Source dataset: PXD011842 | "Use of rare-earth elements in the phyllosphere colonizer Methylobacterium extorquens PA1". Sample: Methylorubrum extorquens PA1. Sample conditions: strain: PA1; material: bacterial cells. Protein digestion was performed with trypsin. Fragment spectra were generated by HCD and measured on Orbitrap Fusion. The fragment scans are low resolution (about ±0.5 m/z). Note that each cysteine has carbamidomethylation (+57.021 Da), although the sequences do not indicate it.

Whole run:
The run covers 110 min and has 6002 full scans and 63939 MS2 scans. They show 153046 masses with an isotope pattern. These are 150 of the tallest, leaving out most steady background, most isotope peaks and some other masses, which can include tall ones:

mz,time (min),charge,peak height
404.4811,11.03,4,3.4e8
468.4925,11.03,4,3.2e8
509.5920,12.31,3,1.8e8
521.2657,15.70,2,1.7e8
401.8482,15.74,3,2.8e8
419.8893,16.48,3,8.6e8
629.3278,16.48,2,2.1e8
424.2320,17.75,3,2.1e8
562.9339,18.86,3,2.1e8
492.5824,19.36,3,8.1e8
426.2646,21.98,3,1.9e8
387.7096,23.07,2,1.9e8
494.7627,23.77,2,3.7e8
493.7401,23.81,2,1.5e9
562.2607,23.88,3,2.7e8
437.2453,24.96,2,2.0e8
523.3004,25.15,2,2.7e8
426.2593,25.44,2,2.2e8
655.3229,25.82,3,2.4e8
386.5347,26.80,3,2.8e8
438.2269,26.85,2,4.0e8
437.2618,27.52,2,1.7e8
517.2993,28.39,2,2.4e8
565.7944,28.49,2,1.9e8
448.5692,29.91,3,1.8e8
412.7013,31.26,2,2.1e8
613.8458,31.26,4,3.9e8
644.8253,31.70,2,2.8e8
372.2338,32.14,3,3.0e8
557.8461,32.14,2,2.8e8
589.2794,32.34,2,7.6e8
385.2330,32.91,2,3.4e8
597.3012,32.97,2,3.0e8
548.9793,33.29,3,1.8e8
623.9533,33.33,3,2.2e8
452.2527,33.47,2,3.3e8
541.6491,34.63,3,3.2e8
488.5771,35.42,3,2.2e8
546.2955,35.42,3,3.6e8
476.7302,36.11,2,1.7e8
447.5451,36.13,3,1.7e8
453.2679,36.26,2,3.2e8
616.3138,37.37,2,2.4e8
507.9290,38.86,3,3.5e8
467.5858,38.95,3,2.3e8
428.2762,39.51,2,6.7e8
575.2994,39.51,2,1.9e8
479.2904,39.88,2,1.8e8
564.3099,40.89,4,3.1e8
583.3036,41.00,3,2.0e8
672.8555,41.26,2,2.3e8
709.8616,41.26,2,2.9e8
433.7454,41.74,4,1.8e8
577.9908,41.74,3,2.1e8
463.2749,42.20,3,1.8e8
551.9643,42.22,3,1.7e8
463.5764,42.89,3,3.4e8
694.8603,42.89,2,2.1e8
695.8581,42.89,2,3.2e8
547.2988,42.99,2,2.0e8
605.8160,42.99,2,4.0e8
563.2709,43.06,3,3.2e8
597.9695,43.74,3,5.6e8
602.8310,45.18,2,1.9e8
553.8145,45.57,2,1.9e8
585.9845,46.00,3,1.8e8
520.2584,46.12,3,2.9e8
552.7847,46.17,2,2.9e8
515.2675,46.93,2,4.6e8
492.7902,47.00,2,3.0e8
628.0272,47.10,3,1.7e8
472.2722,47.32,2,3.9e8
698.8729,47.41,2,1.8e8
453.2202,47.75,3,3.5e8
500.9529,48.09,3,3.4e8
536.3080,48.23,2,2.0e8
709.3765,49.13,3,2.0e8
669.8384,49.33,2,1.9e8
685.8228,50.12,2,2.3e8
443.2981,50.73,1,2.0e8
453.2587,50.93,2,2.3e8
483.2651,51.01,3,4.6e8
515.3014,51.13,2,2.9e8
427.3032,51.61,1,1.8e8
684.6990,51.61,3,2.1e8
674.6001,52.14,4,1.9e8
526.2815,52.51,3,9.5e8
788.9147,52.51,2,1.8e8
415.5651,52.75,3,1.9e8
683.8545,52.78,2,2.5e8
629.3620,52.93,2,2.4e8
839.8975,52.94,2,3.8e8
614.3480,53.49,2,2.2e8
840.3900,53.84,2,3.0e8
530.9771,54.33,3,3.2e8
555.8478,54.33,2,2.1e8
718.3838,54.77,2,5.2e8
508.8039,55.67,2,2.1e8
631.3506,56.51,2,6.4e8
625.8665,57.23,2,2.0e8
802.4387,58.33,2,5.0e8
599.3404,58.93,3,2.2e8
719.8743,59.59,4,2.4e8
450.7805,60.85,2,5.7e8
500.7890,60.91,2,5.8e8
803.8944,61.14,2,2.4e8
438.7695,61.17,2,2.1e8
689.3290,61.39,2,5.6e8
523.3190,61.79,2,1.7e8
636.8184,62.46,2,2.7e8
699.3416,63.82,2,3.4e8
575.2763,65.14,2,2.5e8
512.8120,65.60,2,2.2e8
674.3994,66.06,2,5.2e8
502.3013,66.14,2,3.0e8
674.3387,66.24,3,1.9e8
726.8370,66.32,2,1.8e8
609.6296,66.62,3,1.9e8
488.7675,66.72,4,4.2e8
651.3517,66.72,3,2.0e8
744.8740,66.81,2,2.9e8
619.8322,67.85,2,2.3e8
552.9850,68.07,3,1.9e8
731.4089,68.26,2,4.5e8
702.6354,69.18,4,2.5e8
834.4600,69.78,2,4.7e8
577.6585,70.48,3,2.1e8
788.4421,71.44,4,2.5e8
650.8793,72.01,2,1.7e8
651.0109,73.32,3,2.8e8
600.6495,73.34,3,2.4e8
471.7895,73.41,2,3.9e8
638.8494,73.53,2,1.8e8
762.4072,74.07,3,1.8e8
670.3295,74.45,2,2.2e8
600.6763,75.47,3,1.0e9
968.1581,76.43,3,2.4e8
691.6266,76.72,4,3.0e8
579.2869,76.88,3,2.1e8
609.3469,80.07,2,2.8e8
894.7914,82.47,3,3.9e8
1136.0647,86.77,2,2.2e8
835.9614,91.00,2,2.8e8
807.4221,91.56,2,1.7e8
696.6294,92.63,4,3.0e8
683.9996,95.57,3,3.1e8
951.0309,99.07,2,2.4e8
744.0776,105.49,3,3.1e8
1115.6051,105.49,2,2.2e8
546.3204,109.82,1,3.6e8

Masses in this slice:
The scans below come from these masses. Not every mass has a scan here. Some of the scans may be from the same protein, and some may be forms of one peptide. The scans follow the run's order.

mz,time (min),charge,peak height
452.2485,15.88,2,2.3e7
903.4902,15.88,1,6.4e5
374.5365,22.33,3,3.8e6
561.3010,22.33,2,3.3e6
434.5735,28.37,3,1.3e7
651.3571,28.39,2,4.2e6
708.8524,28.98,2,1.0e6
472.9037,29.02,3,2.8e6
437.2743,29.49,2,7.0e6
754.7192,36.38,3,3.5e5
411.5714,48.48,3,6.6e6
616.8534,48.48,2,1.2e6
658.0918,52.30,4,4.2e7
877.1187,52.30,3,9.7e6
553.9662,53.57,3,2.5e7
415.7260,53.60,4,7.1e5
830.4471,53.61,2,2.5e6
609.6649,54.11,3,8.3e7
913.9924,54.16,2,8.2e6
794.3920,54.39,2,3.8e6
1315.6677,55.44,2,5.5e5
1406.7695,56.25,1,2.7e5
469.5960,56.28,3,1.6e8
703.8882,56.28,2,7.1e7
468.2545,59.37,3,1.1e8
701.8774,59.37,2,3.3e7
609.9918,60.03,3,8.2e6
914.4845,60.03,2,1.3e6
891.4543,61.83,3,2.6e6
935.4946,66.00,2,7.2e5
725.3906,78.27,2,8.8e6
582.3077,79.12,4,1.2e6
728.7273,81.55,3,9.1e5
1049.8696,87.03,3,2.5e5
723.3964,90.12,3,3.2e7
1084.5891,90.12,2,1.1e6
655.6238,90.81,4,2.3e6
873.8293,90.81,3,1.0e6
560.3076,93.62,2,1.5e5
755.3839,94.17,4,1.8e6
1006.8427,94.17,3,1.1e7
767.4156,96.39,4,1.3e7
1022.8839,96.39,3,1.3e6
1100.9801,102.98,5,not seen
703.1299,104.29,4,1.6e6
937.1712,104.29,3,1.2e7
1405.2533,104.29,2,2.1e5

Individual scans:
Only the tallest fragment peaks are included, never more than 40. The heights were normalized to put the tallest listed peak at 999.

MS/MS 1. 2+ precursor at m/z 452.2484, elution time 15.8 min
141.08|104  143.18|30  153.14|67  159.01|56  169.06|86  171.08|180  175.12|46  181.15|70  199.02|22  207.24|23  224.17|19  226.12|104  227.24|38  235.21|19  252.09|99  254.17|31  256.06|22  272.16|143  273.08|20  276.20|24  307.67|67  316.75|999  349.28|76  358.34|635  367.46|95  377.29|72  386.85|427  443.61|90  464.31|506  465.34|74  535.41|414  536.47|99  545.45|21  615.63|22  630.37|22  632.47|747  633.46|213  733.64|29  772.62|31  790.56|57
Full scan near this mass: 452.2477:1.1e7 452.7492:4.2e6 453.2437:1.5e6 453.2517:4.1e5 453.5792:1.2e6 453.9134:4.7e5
Top hit: LGTPASTTR
Reliability: very strong
Not ruled out: nothing close
Ions assigned:
143.18,a2
153.14,b2-H2O
171.08,b2
175.12,y1
254.17,b3-H2O
272.16,b3
276.20,y2
316.75,y6++
358.34,y7-H2O++
367.46,y7++
377.29,y3
386.85,y8-H2O++
443.61,precursor-H2O++
464.31,y4
465.34,y4 iso1
535.41,y5
536.47,y5 iso1
632.47,y6
633.46,y6 iso1
733.64,y7
790.56,y8

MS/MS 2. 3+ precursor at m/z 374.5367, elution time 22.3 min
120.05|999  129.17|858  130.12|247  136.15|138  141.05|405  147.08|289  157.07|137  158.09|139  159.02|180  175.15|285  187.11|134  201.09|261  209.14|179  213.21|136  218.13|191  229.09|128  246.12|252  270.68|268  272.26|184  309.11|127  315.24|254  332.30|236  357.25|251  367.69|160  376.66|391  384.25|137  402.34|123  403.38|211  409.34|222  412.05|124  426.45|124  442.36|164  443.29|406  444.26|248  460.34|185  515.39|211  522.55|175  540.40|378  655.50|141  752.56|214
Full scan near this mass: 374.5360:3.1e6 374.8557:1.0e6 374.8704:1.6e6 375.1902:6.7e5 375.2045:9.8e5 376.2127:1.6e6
Top hit: LKASDFQNAK
Reliability: very strong
Not ruled out: nothing close
Ions assigned:
120.05,imm(F)
129.17,y1-H2O
147.08,y1
218.13,y2
315.24,y3-NH3
332.30,y3
442.36,y4-H2O
443.29,y4-NH3
460.34,y4
515.39,b5

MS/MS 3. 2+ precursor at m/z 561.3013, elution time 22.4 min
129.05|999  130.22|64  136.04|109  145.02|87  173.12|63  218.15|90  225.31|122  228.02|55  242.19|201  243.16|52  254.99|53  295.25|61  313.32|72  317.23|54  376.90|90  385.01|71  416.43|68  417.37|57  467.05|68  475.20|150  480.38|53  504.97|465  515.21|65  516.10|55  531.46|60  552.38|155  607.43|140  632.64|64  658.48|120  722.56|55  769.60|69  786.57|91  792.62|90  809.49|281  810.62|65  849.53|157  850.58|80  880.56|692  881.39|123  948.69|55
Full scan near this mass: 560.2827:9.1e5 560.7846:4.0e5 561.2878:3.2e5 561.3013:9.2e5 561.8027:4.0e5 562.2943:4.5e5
Top hit: LKASDFQNAK
Reliability: very strong
Not ruled out: nothing close
Ions assigned:
129.05,y1-H2O
218.15,y2
225.31,b2-NH3
242.19,b2
295.25,b3-H2O
313.32,b3
504.97,y9++
515.21,b5
552.38,precursor-H2O++
607.43,y5
722.56,y6
809.49,y7
810.62,y7 iso1
880.56,y8
881.39,y8 iso1

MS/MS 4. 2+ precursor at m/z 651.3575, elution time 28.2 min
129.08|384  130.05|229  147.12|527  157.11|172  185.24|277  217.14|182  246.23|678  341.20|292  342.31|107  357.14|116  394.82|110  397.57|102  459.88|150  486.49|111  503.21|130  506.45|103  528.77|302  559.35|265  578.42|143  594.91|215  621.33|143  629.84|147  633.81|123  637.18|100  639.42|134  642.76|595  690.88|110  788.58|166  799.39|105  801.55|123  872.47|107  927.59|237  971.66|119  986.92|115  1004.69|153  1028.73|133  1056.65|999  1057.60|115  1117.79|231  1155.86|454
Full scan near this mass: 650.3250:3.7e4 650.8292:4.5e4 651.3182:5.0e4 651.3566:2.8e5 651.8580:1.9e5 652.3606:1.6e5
Top hit: LALTDREQEVK
Reliability: very strong
Not ruled out: nothing close
Ions assigned:
129.08,y1-H2O
147.12,y1
157.11,a2
185.24,b2
246.23,y2
394.82,y6++
486.49,y4-NH3 or a5
503.21,y4 or y8++
528.77,b9++
559.35,y9++
578.42,b10++
594.91,y10++
642.76,precursor-H2O++
788.58,y6
799.39,b7
927.59,b8
1004.69,y8
1056.65,b9
1057.60,b9 iso1
1117.79,y9
1155.86,b10

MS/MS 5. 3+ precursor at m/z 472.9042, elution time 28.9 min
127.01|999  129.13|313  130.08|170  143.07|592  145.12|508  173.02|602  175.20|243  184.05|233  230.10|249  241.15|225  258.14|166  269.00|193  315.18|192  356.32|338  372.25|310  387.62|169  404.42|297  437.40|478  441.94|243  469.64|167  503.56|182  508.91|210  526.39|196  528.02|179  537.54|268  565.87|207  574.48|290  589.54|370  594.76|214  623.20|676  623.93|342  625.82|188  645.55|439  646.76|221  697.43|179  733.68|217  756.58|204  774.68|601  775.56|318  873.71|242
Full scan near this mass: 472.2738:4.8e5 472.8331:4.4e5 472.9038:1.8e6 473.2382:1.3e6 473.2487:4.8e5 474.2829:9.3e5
Top hit: GDGGDAAVEAAVKEK
Reliability: very strong
Not ruled out: nothing close
Ions assigned:
129.13,y1-H2O
145.12,a2
173.02,b2
230.10,b3
404.42,y3
437.40,y8++
503.56,y4
526.39,b7-H2O
565.87,y11++
574.48,y5
594.76,y12++
623.20,y13++
645.55,y6
774.68,y7
775.56,y7 iso1
873.71,y8

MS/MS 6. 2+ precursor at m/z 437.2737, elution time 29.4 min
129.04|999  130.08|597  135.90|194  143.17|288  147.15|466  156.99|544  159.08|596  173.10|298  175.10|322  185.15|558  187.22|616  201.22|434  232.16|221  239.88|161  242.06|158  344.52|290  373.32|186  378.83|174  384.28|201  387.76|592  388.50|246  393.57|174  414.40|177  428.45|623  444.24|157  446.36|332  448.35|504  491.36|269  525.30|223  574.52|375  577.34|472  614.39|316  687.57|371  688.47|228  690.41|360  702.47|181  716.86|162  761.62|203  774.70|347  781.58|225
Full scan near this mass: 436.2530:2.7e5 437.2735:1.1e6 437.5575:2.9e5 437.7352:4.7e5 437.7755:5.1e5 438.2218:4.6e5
Top hit: VSLKDAIK
Reliability: very strong
Not ruled out: nothing close
Ions assigned:
147.15,y1
159.08,a2
187.22,b2
344.52,y6++
387.76,y7++
446.36,y4
525.30,b5-H2O
574.52,y5
614.39,b6
687.57,y6
774.70,y7

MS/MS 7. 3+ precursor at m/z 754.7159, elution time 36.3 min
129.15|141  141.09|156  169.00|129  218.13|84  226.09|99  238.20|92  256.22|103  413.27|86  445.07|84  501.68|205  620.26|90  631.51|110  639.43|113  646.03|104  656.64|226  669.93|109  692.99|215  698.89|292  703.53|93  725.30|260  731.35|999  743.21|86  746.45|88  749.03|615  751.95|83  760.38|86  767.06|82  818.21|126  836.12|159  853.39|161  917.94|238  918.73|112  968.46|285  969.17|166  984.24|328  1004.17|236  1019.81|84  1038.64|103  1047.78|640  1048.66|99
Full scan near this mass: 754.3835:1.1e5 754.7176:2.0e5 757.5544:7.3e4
Top hit: APSATEATKSN(deam)SDLKEWQVAK
Reliability: moderate
Not ruled out: nothing close
Ions assigned:
129.15,y1-H2O
141.09,a2
169.00,b2
218.13,y2
238.20,b3-H2O
256.22,b3
445.07,y7++ or y4
501.68,y8++ or b15+++
631.51,y5 or b13++
669.93,y18+++
698.89,y19+++
703.53,y12++
731.35,y20+++
749.03,precursor-H2O+++
751.95,b15++
760.38,y6
818.21,y14++
853.39,y15++
917.94,y16++
968.46,y17++
1004.17,y18++
1038.64,y19-H2O++
1047.78,y19++

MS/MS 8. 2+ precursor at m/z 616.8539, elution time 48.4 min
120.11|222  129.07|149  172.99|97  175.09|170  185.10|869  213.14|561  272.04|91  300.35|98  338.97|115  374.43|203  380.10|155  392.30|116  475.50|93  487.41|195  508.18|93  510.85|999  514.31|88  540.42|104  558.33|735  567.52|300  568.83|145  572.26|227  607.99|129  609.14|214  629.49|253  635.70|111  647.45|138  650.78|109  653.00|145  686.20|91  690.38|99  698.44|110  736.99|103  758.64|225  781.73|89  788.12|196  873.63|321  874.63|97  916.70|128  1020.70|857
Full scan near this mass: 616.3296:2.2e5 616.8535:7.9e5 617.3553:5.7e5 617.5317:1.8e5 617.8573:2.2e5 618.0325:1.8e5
Top hit: VLFDEAAIAKR
Reliability: very strong
Not ruled out: nothing close
Ions assigned:
120.11,imm(F)
175.09,y1
185.10,a2
213.14,b2
374.43,y3
380.10,y7++
475.50,b4
487.41,y4
510.85,y9++
558.33,y5
567.52,y10++
607.99,precursor-H2O++
629.49,y6
647.45,a6
758.64,y7
873.63,y8
874.63,y8 iso1
1020.70,y9

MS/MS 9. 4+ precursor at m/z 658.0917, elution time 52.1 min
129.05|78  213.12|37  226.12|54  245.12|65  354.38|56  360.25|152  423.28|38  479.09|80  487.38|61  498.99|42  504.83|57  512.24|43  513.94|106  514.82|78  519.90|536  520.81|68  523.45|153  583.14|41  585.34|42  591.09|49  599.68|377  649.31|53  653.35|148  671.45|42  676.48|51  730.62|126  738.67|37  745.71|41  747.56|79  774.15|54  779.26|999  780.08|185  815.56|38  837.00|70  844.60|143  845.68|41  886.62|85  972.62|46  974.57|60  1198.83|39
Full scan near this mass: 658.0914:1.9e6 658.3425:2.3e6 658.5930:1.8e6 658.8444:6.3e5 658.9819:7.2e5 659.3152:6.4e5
Top hit: ADITCNKNGVPFDPQKPTITSGIR
Reliability: strong
Not ruled out: nothing close
Ions assigned:
513.94,y14-H2O+++
519.90,y14+++
599.68,y11++
730.62,y13++
747.56,y7
779.26,y14++
844.60,y8
845.68,y8 iso1
972.62,y9
974.57,b9

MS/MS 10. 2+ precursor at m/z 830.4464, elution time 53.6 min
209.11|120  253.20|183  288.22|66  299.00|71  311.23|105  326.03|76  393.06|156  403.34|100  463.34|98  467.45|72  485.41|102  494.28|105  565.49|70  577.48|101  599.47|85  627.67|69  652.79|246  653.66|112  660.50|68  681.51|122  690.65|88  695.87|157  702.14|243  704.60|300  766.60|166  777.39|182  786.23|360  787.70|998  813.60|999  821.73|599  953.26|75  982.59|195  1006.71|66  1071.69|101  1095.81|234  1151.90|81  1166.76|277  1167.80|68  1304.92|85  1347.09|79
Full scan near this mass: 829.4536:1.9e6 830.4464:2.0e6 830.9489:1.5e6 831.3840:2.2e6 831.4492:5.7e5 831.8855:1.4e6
Top hit: EKVHALTDRFPIYA
Reliability: very strong
Not ruled out: nothing close
Ions assigned:
253.20,y2
463.34,y4
494.28,b4
565.49,b5
599.47,b10++
652.79,y11++
660.50,b6-H2O
702.14,y12++
704.60,b12++
766.60,y6
786.23,b13++
821.73,precursor-H2O++
982.59,y8
1095.81,y9
1166.76,y10
1167.80,y10 iso1

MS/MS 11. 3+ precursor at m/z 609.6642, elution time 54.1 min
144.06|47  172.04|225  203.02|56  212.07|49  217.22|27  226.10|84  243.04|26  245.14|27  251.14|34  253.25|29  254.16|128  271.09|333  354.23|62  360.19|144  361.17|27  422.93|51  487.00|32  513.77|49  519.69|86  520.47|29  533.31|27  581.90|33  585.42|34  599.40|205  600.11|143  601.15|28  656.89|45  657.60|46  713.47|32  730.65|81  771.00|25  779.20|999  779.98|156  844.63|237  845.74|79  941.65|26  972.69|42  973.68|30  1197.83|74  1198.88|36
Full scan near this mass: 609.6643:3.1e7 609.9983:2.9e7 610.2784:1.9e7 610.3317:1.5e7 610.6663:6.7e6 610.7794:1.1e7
Relative to scan 9, this peptide measures about 802.37 Da lighter. The peaks in common include scan 9's y8, y9, y11++, y13++, y14++ and y14+++. Shifted by that mass: scan 9's b9 to 172.04 (b2 here).
Top hit: NGVPFDPQKPTITSGIR
Reliability: very strong
Not ruled out: nothing close
Ions assigned:
144.06,a2
172.04,b2
253.25,b3-H2O
254.16,b3-NH3
271.09,b3
422.93,y8++
487.00,y9++
519.69,y14+++
533.31,y5
599.40,y11++
656.89,y12++
730.65,y13++
779.20,y14++
844.63,y8
845.74,y8 iso1
972.69,y9
973.68,y9 iso1
1197.83,y11
1198.88,y11 iso1

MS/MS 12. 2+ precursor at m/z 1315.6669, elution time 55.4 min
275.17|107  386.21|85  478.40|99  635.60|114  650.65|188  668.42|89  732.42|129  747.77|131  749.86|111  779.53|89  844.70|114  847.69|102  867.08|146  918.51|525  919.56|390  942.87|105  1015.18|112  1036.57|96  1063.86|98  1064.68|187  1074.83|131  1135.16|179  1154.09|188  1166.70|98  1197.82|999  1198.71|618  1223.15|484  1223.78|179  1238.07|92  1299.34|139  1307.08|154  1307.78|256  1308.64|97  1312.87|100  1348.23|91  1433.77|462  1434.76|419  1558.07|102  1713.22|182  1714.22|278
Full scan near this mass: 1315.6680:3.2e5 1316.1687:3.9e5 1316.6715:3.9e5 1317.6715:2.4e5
Compared with scan 11, this peptide measures about 803.35 Da heavier. The peaks in common include that scan's y8 and y11. Moved by the same mass: that scan's b3 to 1074.83 (b10 here).
Top hit: ADITCNKN(deam)GVPFDPQKPTITSGIR
Reliability: weak
Not ruled out: nothing close
Ions assigned:
747.77,y7
844.70,y8
918.51,b8
919.56,b8 iso1
942.87,b17++
1074.83,b10
1197.82,y11
1198.71,y11 iso1
1307.08,precursor-H2O++
1312.87,y12
1433.77,b13
1434.76,b13 iso1
1713.22,y16

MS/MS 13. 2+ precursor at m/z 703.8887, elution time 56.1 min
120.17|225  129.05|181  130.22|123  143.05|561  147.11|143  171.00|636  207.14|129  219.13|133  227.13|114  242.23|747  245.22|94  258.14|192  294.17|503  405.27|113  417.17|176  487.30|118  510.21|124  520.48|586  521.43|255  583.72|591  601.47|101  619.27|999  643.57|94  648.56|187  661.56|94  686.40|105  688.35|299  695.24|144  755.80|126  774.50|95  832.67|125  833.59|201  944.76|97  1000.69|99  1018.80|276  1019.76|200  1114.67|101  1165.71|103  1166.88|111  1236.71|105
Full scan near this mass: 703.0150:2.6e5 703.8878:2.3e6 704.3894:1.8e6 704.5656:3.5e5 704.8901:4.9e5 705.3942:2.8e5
Top hit: AVAFGEALKPEFK
Reliability: very strong
Not ruled out: nothing close
Ions assigned:
120.17,imm(F)
143.05,a2
147.11,y1
171.00,b2
242.23,b3
294.17,y2
405.27,y3-H2O
417.17,y7++
510.21,y9++
520.48,y4
521.43,y4 iso1
583.72,y10++
619.27,y11++
648.56,y5
695.24,precursor-H2O++
832.67,y7
1000.69,y9-H2O
1018.80,y9
1019.76,y9 iso1
1165.71,y10
1236.71,y11

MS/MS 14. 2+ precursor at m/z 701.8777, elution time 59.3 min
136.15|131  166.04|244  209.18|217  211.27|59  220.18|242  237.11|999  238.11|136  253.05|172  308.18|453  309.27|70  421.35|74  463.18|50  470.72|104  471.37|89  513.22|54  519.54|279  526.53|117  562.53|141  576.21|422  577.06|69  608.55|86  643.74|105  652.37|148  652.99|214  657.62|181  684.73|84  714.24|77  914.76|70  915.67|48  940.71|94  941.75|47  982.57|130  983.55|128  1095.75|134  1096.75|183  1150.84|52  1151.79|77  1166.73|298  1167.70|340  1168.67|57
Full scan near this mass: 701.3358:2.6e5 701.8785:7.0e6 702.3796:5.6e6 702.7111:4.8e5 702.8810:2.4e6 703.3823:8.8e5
Against scan 10, this peptide measures about 257.14 Da lighter. The peaks in common include scan 10's y2, y4, y8, y9, y10 and y11++. Shifted by that mass, divided by the ion's charge: that scan's b4 to 237.11 (b2 here), b5 to 308.18 (b3 here), b10++ to 470.72 (b8++ here), b12++ to 576.21 (b10++ here), b13++ to 657.62 (b11++ here).
Top hit: VHALTDRFPIYA
Reliability: very strong
Not ruled out: nothing close
Ions assigned:
136.15,imm(Y)
209.18,a2
220.18,b2-NH3
237.11,b2
253.05,y2
308.18,b3
421.35,b4
463.18,y4
470.72,b8++
519.54,b9++
576.21,b10++
652.37,y11++
657.62,b11++
940.71,b8
941.75,b8 iso1
982.57,y8
1095.75,y9
1150.84,b10
1166.73,y10

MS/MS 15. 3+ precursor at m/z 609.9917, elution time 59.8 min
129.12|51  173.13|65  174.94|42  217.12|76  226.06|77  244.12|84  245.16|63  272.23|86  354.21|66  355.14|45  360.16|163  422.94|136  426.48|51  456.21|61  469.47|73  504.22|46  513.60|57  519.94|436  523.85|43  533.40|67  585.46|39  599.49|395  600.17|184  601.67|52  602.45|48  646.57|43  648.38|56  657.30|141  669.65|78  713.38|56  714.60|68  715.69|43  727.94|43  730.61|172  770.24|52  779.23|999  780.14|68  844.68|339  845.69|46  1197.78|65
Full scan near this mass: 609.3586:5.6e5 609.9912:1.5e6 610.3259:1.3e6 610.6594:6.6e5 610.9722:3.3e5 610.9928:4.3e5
Against scan 11, the neutral mass is about 0.98 Da heavier. The peaks in common include that scan's y8, y8++, y11, y11++, y12++, y13++, y14++ and y14+++.
Top hit: N(deam)GVPFDPQKPTITSGIR
Reliability: strong
Not ruled out: nothing close
Ions assigned:
173.13,b2
244.12,a3
272.23,b3
422.94,y8++
519.94,y14+++
533.40,y5
599.49,y11++
646.57,y6
657.30,y12++
730.61,y13++
779.23,y14++
844.68,y8
845.69,y8 iso1
1197.78,y11

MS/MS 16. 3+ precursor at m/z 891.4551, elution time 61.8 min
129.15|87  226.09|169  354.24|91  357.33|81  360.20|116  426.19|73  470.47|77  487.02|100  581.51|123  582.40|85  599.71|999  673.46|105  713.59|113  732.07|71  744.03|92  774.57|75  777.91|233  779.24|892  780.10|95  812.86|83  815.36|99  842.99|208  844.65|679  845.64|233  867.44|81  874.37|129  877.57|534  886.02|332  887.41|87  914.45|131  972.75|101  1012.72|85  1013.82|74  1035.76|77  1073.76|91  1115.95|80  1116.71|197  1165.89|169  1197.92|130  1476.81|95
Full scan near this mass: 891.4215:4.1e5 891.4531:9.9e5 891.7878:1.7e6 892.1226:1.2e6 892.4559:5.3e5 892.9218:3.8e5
Top hit: (carb)-ADITCNKNGVPFDPQKPTITSGIR
Reliability: very weak
Not ruled out: nothing close
Ions assigned:
426.19,b4-H2O
487.02,y9++
599.71,y11++
744.03,y20+++
779.24,y14++
815.36,y22+++
844.65,y8
845.64,y8 iso1
914.45,y17++
972.75,y9
1116.71,b10
1165.89,y21++
1197.92,y11

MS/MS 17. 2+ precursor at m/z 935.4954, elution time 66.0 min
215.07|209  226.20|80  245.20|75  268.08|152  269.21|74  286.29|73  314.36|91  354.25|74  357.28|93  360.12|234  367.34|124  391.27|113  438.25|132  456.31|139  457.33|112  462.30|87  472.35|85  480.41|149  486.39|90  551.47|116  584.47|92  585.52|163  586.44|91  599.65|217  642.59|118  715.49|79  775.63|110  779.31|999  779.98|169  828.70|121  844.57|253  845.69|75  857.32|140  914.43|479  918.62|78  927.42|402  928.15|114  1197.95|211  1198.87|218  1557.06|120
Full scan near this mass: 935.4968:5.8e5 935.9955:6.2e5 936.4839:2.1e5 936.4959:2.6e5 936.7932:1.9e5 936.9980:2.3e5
Top hit: (carb)-NGVPFDPQKPTITSGIR
Reliability: very weak
Not ruled out: nothing close
Ions assigned:
215.07,b2
286.29,a3
314.36,b3
599.65,y11++
779.31,y14++
828.70,y15++
844.57,y8
845.69,y8 iso1
857.32,y16++
927.42,precursor-NH3++
1197.95,y11
1557.06,y14

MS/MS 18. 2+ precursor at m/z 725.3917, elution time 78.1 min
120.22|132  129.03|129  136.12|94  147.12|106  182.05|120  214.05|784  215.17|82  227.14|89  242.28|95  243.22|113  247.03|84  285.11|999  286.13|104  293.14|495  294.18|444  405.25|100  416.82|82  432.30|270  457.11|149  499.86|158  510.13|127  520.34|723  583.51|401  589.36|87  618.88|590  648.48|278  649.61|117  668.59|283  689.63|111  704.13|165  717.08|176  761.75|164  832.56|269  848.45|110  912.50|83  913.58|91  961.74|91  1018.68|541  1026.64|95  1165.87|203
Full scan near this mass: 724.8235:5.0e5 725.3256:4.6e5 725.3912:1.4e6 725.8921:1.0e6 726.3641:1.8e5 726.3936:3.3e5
Compared with scan 13, the neutral mass is about 43.01 Da heavier. Recurring here: that scan's y5, y7, y7++, y9, y9++, y10, y10++ and y11++. Moved by the same mass: scan 13's b2 to 214.05, b3 to 285.11.
Top hit: (carb)-AVAFGEALKPEFK
Reliability: strong
Not ruled out: nothing close
Ions assigned:
120.22,imm(F)
129.03,y1-H2O
147.12,y1
214.05,b2
285.11,b3
405.25,y3-H2O
416.82,y7++
432.30,b4
510.13,y9++
520.34,y4
583.51,y10++
618.88,y11++
648.48,y5
649.61,y5 iso1
668.59,y12++
689.63,b7
761.75,y6
832.56,y7
912.50,b9-H2O
913.58,b9-NH3
961.74,y8
1018.68,y9
1165.87,y10

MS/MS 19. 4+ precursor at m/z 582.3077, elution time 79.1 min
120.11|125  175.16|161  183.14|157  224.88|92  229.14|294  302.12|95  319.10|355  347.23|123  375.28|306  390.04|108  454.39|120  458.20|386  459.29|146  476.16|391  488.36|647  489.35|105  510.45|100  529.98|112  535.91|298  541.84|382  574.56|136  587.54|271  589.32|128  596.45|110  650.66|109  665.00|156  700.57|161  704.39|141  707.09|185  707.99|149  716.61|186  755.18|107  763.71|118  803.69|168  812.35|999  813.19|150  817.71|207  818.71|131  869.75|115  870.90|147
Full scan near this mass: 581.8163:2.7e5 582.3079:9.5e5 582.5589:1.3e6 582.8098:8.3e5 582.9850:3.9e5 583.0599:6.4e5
Top hit: unassigned

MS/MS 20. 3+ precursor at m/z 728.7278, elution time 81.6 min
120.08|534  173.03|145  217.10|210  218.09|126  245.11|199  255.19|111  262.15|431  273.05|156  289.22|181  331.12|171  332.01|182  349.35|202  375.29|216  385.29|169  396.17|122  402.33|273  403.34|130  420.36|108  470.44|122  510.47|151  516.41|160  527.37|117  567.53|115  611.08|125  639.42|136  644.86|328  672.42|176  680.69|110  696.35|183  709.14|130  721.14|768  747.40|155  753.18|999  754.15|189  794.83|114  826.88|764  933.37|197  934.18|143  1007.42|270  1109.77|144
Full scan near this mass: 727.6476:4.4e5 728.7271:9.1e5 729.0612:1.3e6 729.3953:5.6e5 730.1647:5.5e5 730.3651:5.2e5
Top hit: FNSAIFPGLQGGPLM(ox)HVIAAK
Reliability: strong
Not ruled out: nothing close
Ions assigned:
120.08,imm(F)
245.11,b2-NH3
262.15,b2
289.22,y3
331.12,b3-H2O
349.35,b3
385.29,y4-NH3
402.33,y4
420.36,b4
753.18,y15++
826.88,y16++
1109.77,y11

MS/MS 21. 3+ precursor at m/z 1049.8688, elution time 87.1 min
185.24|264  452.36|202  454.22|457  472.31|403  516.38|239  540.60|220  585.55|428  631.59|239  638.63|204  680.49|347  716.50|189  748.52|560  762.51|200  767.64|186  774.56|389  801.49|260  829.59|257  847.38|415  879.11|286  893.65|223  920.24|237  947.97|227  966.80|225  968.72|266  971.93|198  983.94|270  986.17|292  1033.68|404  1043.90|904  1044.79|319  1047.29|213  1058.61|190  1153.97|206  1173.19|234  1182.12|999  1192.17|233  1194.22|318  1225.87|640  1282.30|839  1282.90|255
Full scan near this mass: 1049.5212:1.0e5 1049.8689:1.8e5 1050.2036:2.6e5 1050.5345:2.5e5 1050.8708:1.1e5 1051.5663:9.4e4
Top hit: ALADTIISGGYDITSGGTDN(deam)HLMLVDLQKK
Reliability: moderate
Not ruled out: nothing close
Ions assigned:
185.24,b2
472.31,b5
516.38,y4
585.55,b6
631.59,y5
680.49,b7-H2O
767.64,b8-H2O
847.38,b18++
879.11,y16++
986.17,y18++
1043.90,y19++
1153.97,y21++
1173.19,y22-H2O++
1182.12,y22++
1225.87,y23++
1282.30,y24++

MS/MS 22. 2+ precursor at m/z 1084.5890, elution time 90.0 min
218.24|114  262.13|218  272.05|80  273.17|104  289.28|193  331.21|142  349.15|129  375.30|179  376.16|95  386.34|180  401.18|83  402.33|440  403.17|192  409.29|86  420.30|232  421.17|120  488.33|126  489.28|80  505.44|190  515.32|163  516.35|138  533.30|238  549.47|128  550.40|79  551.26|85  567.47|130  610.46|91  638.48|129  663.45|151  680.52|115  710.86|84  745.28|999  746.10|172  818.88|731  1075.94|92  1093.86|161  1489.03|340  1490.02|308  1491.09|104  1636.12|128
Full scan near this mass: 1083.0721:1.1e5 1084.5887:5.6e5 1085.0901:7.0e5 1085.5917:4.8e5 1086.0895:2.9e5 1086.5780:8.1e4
Relative to scan 20, this peptide measures about 16.00 Da lighter. Shared peaks include scan 20's b2, b3, b4, y3 and y4. Moved by the same mass, divided by the ion's charge: scan 20's y11 to 1093.86, y15++ to 745.28, y16++ to 818.88.
Top hit: FNSAIFPGLQGGPLMHVIAAK
Reliability: very strong
Not ruled out: nothing close
Ions assigned:
218.24,y2
262.13,b2
289.28,y3
331.21,b3-H2O
349.15,b3
402.33,y4
420.30,b4
505.44,a5
515.32,b5-H2O
533.30,b5
638.48,y6
663.45,b6-NH3
680.52,b6
745.28,y15++
818.88,y16++
1075.94,precursor-H2O++
1093.86,y11
1489.03,y15
1490.02,y15 iso1
1636.12,y16

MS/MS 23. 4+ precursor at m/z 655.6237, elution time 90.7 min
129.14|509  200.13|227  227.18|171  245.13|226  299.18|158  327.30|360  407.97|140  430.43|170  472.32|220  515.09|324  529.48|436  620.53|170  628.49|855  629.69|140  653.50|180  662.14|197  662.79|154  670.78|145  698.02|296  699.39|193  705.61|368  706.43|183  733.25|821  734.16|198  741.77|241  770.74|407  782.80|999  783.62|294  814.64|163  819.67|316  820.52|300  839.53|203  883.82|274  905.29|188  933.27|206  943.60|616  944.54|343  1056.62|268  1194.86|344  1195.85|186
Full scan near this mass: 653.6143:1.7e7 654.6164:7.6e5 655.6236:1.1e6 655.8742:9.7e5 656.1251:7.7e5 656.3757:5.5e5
Top hit: RNDELADEIVAAKPENLLVVAVLK
Reliability: very strong
Not ruled out: nothing close
Ions assigned:
129.14,a1 or y1-H2O
407.97,b7++
430.43,y4
472.32,b8++
515.09,b4
529.48,y5
628.49,y6 or b5
662.14,y12++
699.39,b6
733.25,y14++
741.77,y7
782.80,y15++
814.64,b7
839.53,y16++
883.82,b16++
943.60,b8
944.54,b8 iso1
1056.62,b9
1194.86,y11
1195.85,y11 iso1

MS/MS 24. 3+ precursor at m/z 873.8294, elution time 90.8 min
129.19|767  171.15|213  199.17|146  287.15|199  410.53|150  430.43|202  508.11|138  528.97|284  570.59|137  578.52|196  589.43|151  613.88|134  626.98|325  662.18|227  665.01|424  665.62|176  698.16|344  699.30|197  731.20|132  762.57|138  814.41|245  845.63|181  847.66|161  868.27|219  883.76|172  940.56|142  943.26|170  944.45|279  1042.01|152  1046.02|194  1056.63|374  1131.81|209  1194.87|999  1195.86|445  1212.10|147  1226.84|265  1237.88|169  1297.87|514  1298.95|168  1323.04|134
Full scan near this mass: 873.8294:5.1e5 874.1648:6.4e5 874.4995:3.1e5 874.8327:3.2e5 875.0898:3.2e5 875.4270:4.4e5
Same neutral mass as scan 23, at another charge and at about the same time. Shared peaks include scan 23's b7, b9, b16++, y4, y11 and y12++.
Top hit: RNDELADEIVAAKPENLLVVAVLK
Reliability: strong
Not ruled out: nothing close
Ions assigned:
129.19,a1 or y1-H2O
430.43,y4
528.97,b9++
578.52,b10++
613.88,b11++
662.18,y12++
665.01,y19+++ or b18+++
731.20,b20+++
814.41,b7
868.27,precursor-H2O+++
883.76,b16++
1046.02,b19++
1056.63,b9
1194.87,y11
1195.86,y11 iso1
1226.84,b11
1297.87,b12
1298.95,b12 iso1
1323.04,y12

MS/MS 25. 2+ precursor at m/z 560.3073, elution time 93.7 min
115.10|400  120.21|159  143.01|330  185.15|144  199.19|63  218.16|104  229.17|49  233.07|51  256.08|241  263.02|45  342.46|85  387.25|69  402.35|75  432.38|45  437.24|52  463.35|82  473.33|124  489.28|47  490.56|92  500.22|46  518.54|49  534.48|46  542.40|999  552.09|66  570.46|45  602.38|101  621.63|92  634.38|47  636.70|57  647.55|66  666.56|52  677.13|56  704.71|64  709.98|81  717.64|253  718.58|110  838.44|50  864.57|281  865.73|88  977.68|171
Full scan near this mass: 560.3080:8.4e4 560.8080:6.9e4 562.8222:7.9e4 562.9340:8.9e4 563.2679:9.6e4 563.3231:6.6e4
Top hit: (carb)-VLFDEAAIAK
Reliability: strong
Not ruled out: nothing close
Ions assigned:
115.10,a1
120.21,imm(F)
143.01,b1
218.16,y2
256.08,b2
402.35,y4
473.33,y5
489.28,y9++
500.22,b4-H2O
518.54,b4
602.38,y6
647.55,b5
717.64,y7
718.58,y7 iso1
864.57,y8
865.73,y8 iso1
977.68,y9

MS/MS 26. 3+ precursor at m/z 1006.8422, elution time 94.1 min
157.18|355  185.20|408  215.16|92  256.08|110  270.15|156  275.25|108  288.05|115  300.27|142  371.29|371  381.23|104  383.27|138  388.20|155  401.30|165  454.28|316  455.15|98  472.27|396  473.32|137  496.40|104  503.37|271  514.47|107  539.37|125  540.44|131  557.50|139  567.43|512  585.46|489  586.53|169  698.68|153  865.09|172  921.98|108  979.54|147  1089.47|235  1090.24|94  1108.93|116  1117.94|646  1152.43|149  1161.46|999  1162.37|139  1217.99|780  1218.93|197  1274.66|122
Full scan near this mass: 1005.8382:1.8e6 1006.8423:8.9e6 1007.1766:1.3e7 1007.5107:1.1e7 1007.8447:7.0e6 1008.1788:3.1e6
Top hit: ALADTIISGGYDITSGGTDNHLMLVDLQK
Reliability: strong
Not ruled out: nothing close
Ions assigned:
157.18,a2
185.20,b2
275.25,y2
371.29,b4
388.20,y3
454.28,b5-H2O
455.15,b5-H2O iso1
472.27,b5
473.32,b5 iso1
503.37,y4
514.47,y14+++
567.43,b6-H2O
585.46,b6
586.53,b6 iso1
865.09,y16++
1089.47,y20++
1117.94,y21++
1161.46,y22++
1217.99,y23++

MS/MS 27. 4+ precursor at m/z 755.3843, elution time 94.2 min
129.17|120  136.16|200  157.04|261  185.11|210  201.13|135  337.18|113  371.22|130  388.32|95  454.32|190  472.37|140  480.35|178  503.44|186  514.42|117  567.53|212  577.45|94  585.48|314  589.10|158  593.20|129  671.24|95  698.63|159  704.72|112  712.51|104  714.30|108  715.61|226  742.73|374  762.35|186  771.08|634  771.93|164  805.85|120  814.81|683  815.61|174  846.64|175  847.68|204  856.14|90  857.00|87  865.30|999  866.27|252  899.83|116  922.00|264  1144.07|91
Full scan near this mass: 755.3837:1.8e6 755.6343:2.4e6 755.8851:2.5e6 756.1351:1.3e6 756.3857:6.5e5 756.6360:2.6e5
The same neutral mass as scan 26, in a different charge state and at about the same time. The peaks in common include that scan's b5, b6, y3, y4, y14+++ and y16++.
Top hit: ALADTIISGGYDITSGGTDNHLMLVDLQK
Reliability: very strong
Not ruled out: nothing close
Ions assigned:
136.16,imm(Y)
388.32,y3
454.32,b5-H2O
472.37,b5
480.35,y8++
503.44,y4
514.42,y14+++
567.53,b6-H2O
577.45,y16+++
585.48,b6
698.63,b7
714.30,y12++
715.61,y6
742.73,y13++
771.08,y14++
814.81,y15++
846.64,y7
847.68,b18++
856.14,y16-H2O++
865.30,y16++

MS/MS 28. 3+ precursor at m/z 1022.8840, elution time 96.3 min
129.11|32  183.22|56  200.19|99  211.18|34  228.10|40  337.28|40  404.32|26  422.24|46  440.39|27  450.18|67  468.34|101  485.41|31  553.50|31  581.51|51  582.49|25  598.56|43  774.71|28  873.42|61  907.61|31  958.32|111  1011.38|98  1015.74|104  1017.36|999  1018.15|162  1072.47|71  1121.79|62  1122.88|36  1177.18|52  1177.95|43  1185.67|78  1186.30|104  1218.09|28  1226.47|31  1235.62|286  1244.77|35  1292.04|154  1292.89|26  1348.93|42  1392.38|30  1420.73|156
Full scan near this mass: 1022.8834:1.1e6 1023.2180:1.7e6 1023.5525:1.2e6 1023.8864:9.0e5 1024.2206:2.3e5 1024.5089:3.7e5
Top hit: QVGSLIVQVLDGIAEKGDGGDAAVEAAVKEK
Reliability: strong
Not ruled out: nothing close
Ions assigned:
129.11,y1-H2O
200.19,a2
211.18,b2-NH3
228.10,b2
404.32,y3
468.34,b5-NH3
581.51,b6-NH3
582.49,b6-NH3 iso1
598.56,b6
774.71,y7
907.61,b9-NH3
958.32,y20++
1015.74,y10 or y21++
1017.36,precursor-H2O+++
1072.47,y22++
1121.79,y23++
1185.67,y24++
1235.62,y25++
1244.77,y13
1292.04,y26++
1420.73,y29++

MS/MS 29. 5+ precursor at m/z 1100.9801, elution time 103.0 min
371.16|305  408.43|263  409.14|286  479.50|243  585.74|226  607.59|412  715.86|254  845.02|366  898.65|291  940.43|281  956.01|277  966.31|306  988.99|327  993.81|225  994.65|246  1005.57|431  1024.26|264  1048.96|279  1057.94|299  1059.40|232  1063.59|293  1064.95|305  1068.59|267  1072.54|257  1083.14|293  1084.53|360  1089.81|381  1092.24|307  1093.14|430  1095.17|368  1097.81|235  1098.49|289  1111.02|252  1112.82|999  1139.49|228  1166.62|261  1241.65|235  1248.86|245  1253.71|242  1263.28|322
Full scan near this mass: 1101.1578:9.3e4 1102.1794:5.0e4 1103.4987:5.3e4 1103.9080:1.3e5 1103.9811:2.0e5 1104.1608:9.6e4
Top hit: no confident match

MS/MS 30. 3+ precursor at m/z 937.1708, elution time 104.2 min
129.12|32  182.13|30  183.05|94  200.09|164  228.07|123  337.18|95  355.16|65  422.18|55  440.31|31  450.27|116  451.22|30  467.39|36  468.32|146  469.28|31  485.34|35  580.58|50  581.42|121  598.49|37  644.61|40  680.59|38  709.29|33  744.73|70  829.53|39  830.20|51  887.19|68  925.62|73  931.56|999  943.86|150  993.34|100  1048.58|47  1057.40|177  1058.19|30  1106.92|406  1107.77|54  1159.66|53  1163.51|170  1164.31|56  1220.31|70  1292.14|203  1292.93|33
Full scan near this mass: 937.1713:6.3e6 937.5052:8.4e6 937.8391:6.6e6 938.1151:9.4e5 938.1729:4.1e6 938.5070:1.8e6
Against scan 28, the neutral mass is about 257.14 Da lighter. Recurring here: that scan's b2. Moved by the same mass, divided by the ion's charge: scan 28's y20++ to 829.53 (y18++ here), y22++ to 943.86 (y20++ here), y23++ to 993.34 (y21++ here), y24++ to 1057.40 (y22++ here), y25++ to 1106.92 (y23++ here).
Top hit: QVGSLIVQVLDGIAEKGDGGDAAVEAAVK
Reliability: strong
Not ruled out: nothing close
Ions assigned:
129.12,y1-H2O
200.09,a2
228.07,b2
355.16,b4-NH3
468.32,b5-NH3
469.28,b5-NH3 iso1
485.34,b5
581.42,b6-NH3
644.61,y14++
744.73,y16++
829.53,y18++
887.19,y19++
943.86,y20++
993.34,y21++
1057.40,y22++
1106.92,y23++
1159.66,y13
1163.51,y24++
1292.14,y27++

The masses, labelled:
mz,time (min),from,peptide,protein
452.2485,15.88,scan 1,LGTPASTTR,glyA
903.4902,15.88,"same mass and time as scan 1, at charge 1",LGTPASTTR,glyA
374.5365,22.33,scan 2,LKASDFQNAK,PepSY domain-containing protein (A0AAX3WCC1)
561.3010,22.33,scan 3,LKASDFQNAK,PepSY domain-containing protein (A0AAX3WCC1)
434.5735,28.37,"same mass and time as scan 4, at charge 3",LALTDREQEVK,PepSY domain-containing protein (A0AAX3WCC1)
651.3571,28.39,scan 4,LALTDREQEVK,PepSY domain-containing protein (A0AAX3WCC1)
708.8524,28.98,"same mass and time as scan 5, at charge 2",GDGGDAAVEAAVKEK,glyA
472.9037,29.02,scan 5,GDGGDAAVEAAVKEK,glyA
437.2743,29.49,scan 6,VSLKDAIK,PepSY domain-containing protein (A0AAX3WCC1)
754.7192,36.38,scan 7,APSATEATKSN(deam)SDLKEWQVAK (uncertain),"PepSY domain-containing protein (A0AAX3WCC1), if the peptide is right"
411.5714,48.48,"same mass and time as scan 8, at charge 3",VLFDEAAIAKR,hpt
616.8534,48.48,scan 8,VLFDEAAIAKR,hpt
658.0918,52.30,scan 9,ADITCNKNGVPFDPQKPTITSGIR,glyA
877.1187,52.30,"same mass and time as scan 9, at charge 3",ADITCNKNGVPFDPQKPTITSGIR,glyA
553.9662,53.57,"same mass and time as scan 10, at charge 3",EKVHALTDRFPIYA,glyA
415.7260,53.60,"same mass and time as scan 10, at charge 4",EKVHALTDRFPIYA,glyA
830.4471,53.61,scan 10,EKVHALTDRFPIYA,glyA
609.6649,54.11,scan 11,NGVPFDPQKPTITSGIR,glyA
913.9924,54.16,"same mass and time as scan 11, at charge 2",NGVPFDPQKPTITSGIR,glyA
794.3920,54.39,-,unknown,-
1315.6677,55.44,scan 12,ADITCNKN(deam)GVPFDPQKPTITSGIR (uncertain),"glyA, if the peptide is right"
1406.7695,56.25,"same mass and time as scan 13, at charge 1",AVAFGEALKPEFK,glyA
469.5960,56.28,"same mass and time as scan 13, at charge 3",AVAFGEALKPEFK,glyA
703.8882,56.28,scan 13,AVAFGEALKPEFK,glyA
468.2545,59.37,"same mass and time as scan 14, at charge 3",VHALTDRFPIYA,glyA
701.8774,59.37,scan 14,VHALTDRFPIYA,glyA
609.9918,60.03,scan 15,N(deam)GVPFDPQKPTITSGIR,glyA
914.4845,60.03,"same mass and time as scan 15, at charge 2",N(deam)GVPFDPQKPTITSGIR,glyA
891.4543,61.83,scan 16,(carb)-ADITCNKNGVPFDPQKPTITSGIR (only a guess),"glyA, if the peptide is right"
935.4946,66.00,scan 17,(carb)-NGVPFDPQKPTITSGIR (only a guess),"glyA, if the peptide is right"
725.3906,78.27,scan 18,(carb)-AVAFGEALKPEFK,glyA
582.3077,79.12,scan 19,unknown,-
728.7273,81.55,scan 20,FNSAIFPGLQGGPLM(ox)HVIAAK,glyA
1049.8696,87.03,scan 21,ALADTIISGGYDITSGGTDN(deam)HLMLVDLQKK (uncertain),"glyA, if the peptide is right"
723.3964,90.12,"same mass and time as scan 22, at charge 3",FNSAIFPGLQGGPLMHVIAAK,glyA
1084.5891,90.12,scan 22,FNSAIFPGLQGGPLMHVIAAK,glyA
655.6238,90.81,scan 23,RNDELADEIVAAKPENLLVVAVLK,hpt
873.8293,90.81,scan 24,RNDELADEIVAAKPENLLVVAVLK,hpt
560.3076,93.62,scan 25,(carb)-VLFDEAAIAK,hpt
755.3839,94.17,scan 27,ALADTIISGGYDITSGGTDNHLMLVDLQK,glyA
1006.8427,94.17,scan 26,ALADTIISGGYDITSGGTDNHLMLVDLQK,glyA
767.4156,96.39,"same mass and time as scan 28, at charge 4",QVGSLIVQVLDGIAEKGDGGDAAVEAAVKEK,glyA
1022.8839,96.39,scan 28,QVGSLIVQVLDGIAEKGDGGDAAVEAAVKEK,glyA
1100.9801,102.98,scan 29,unknown,-
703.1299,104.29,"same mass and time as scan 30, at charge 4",QVGSLIVQVLDGIAEKGDGGDAAVEAAVK,glyA
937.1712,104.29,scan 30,QVGSLIVQVLDGIAEKGDGGDAAVEAAVK,glyA
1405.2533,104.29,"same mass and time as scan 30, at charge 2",QVGSLIVQVLDGIAEKGDGGDAAVEAAVK,glyA

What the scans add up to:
- Scans 1, 5, 9, 10, 11, 13, 14, 15, 18, 20, 22, 26, 27, 28 and 30: 11 peptides of Serine hydroxymethyltransferase (glyA, A9VYW6, Methylorubrum extorquens). These scans cover residues 263-296, 308-336, 351-383 and 392-434 of its 434 residues. Scans 12, 16, 17 and 21 may belong here too.
- Scans 2, 3, 4 and 6: 3 peptides of PepSY domain-containing protein (KEC54_22350, A0AAX3WCC1, Methylorubrum extorquens). These scans cover residues 139-156 and 185-195 of its 205 residues. Scan 7 may belong here too.
- Scans 8, 23, 24 and 25: 3 peptides of Hypoxanthine phosphoribosyltransferase (hpt, A0A2N9AQD2, Methylorubrum extorquens). These scans cover residues 35-68 of its 214 residues.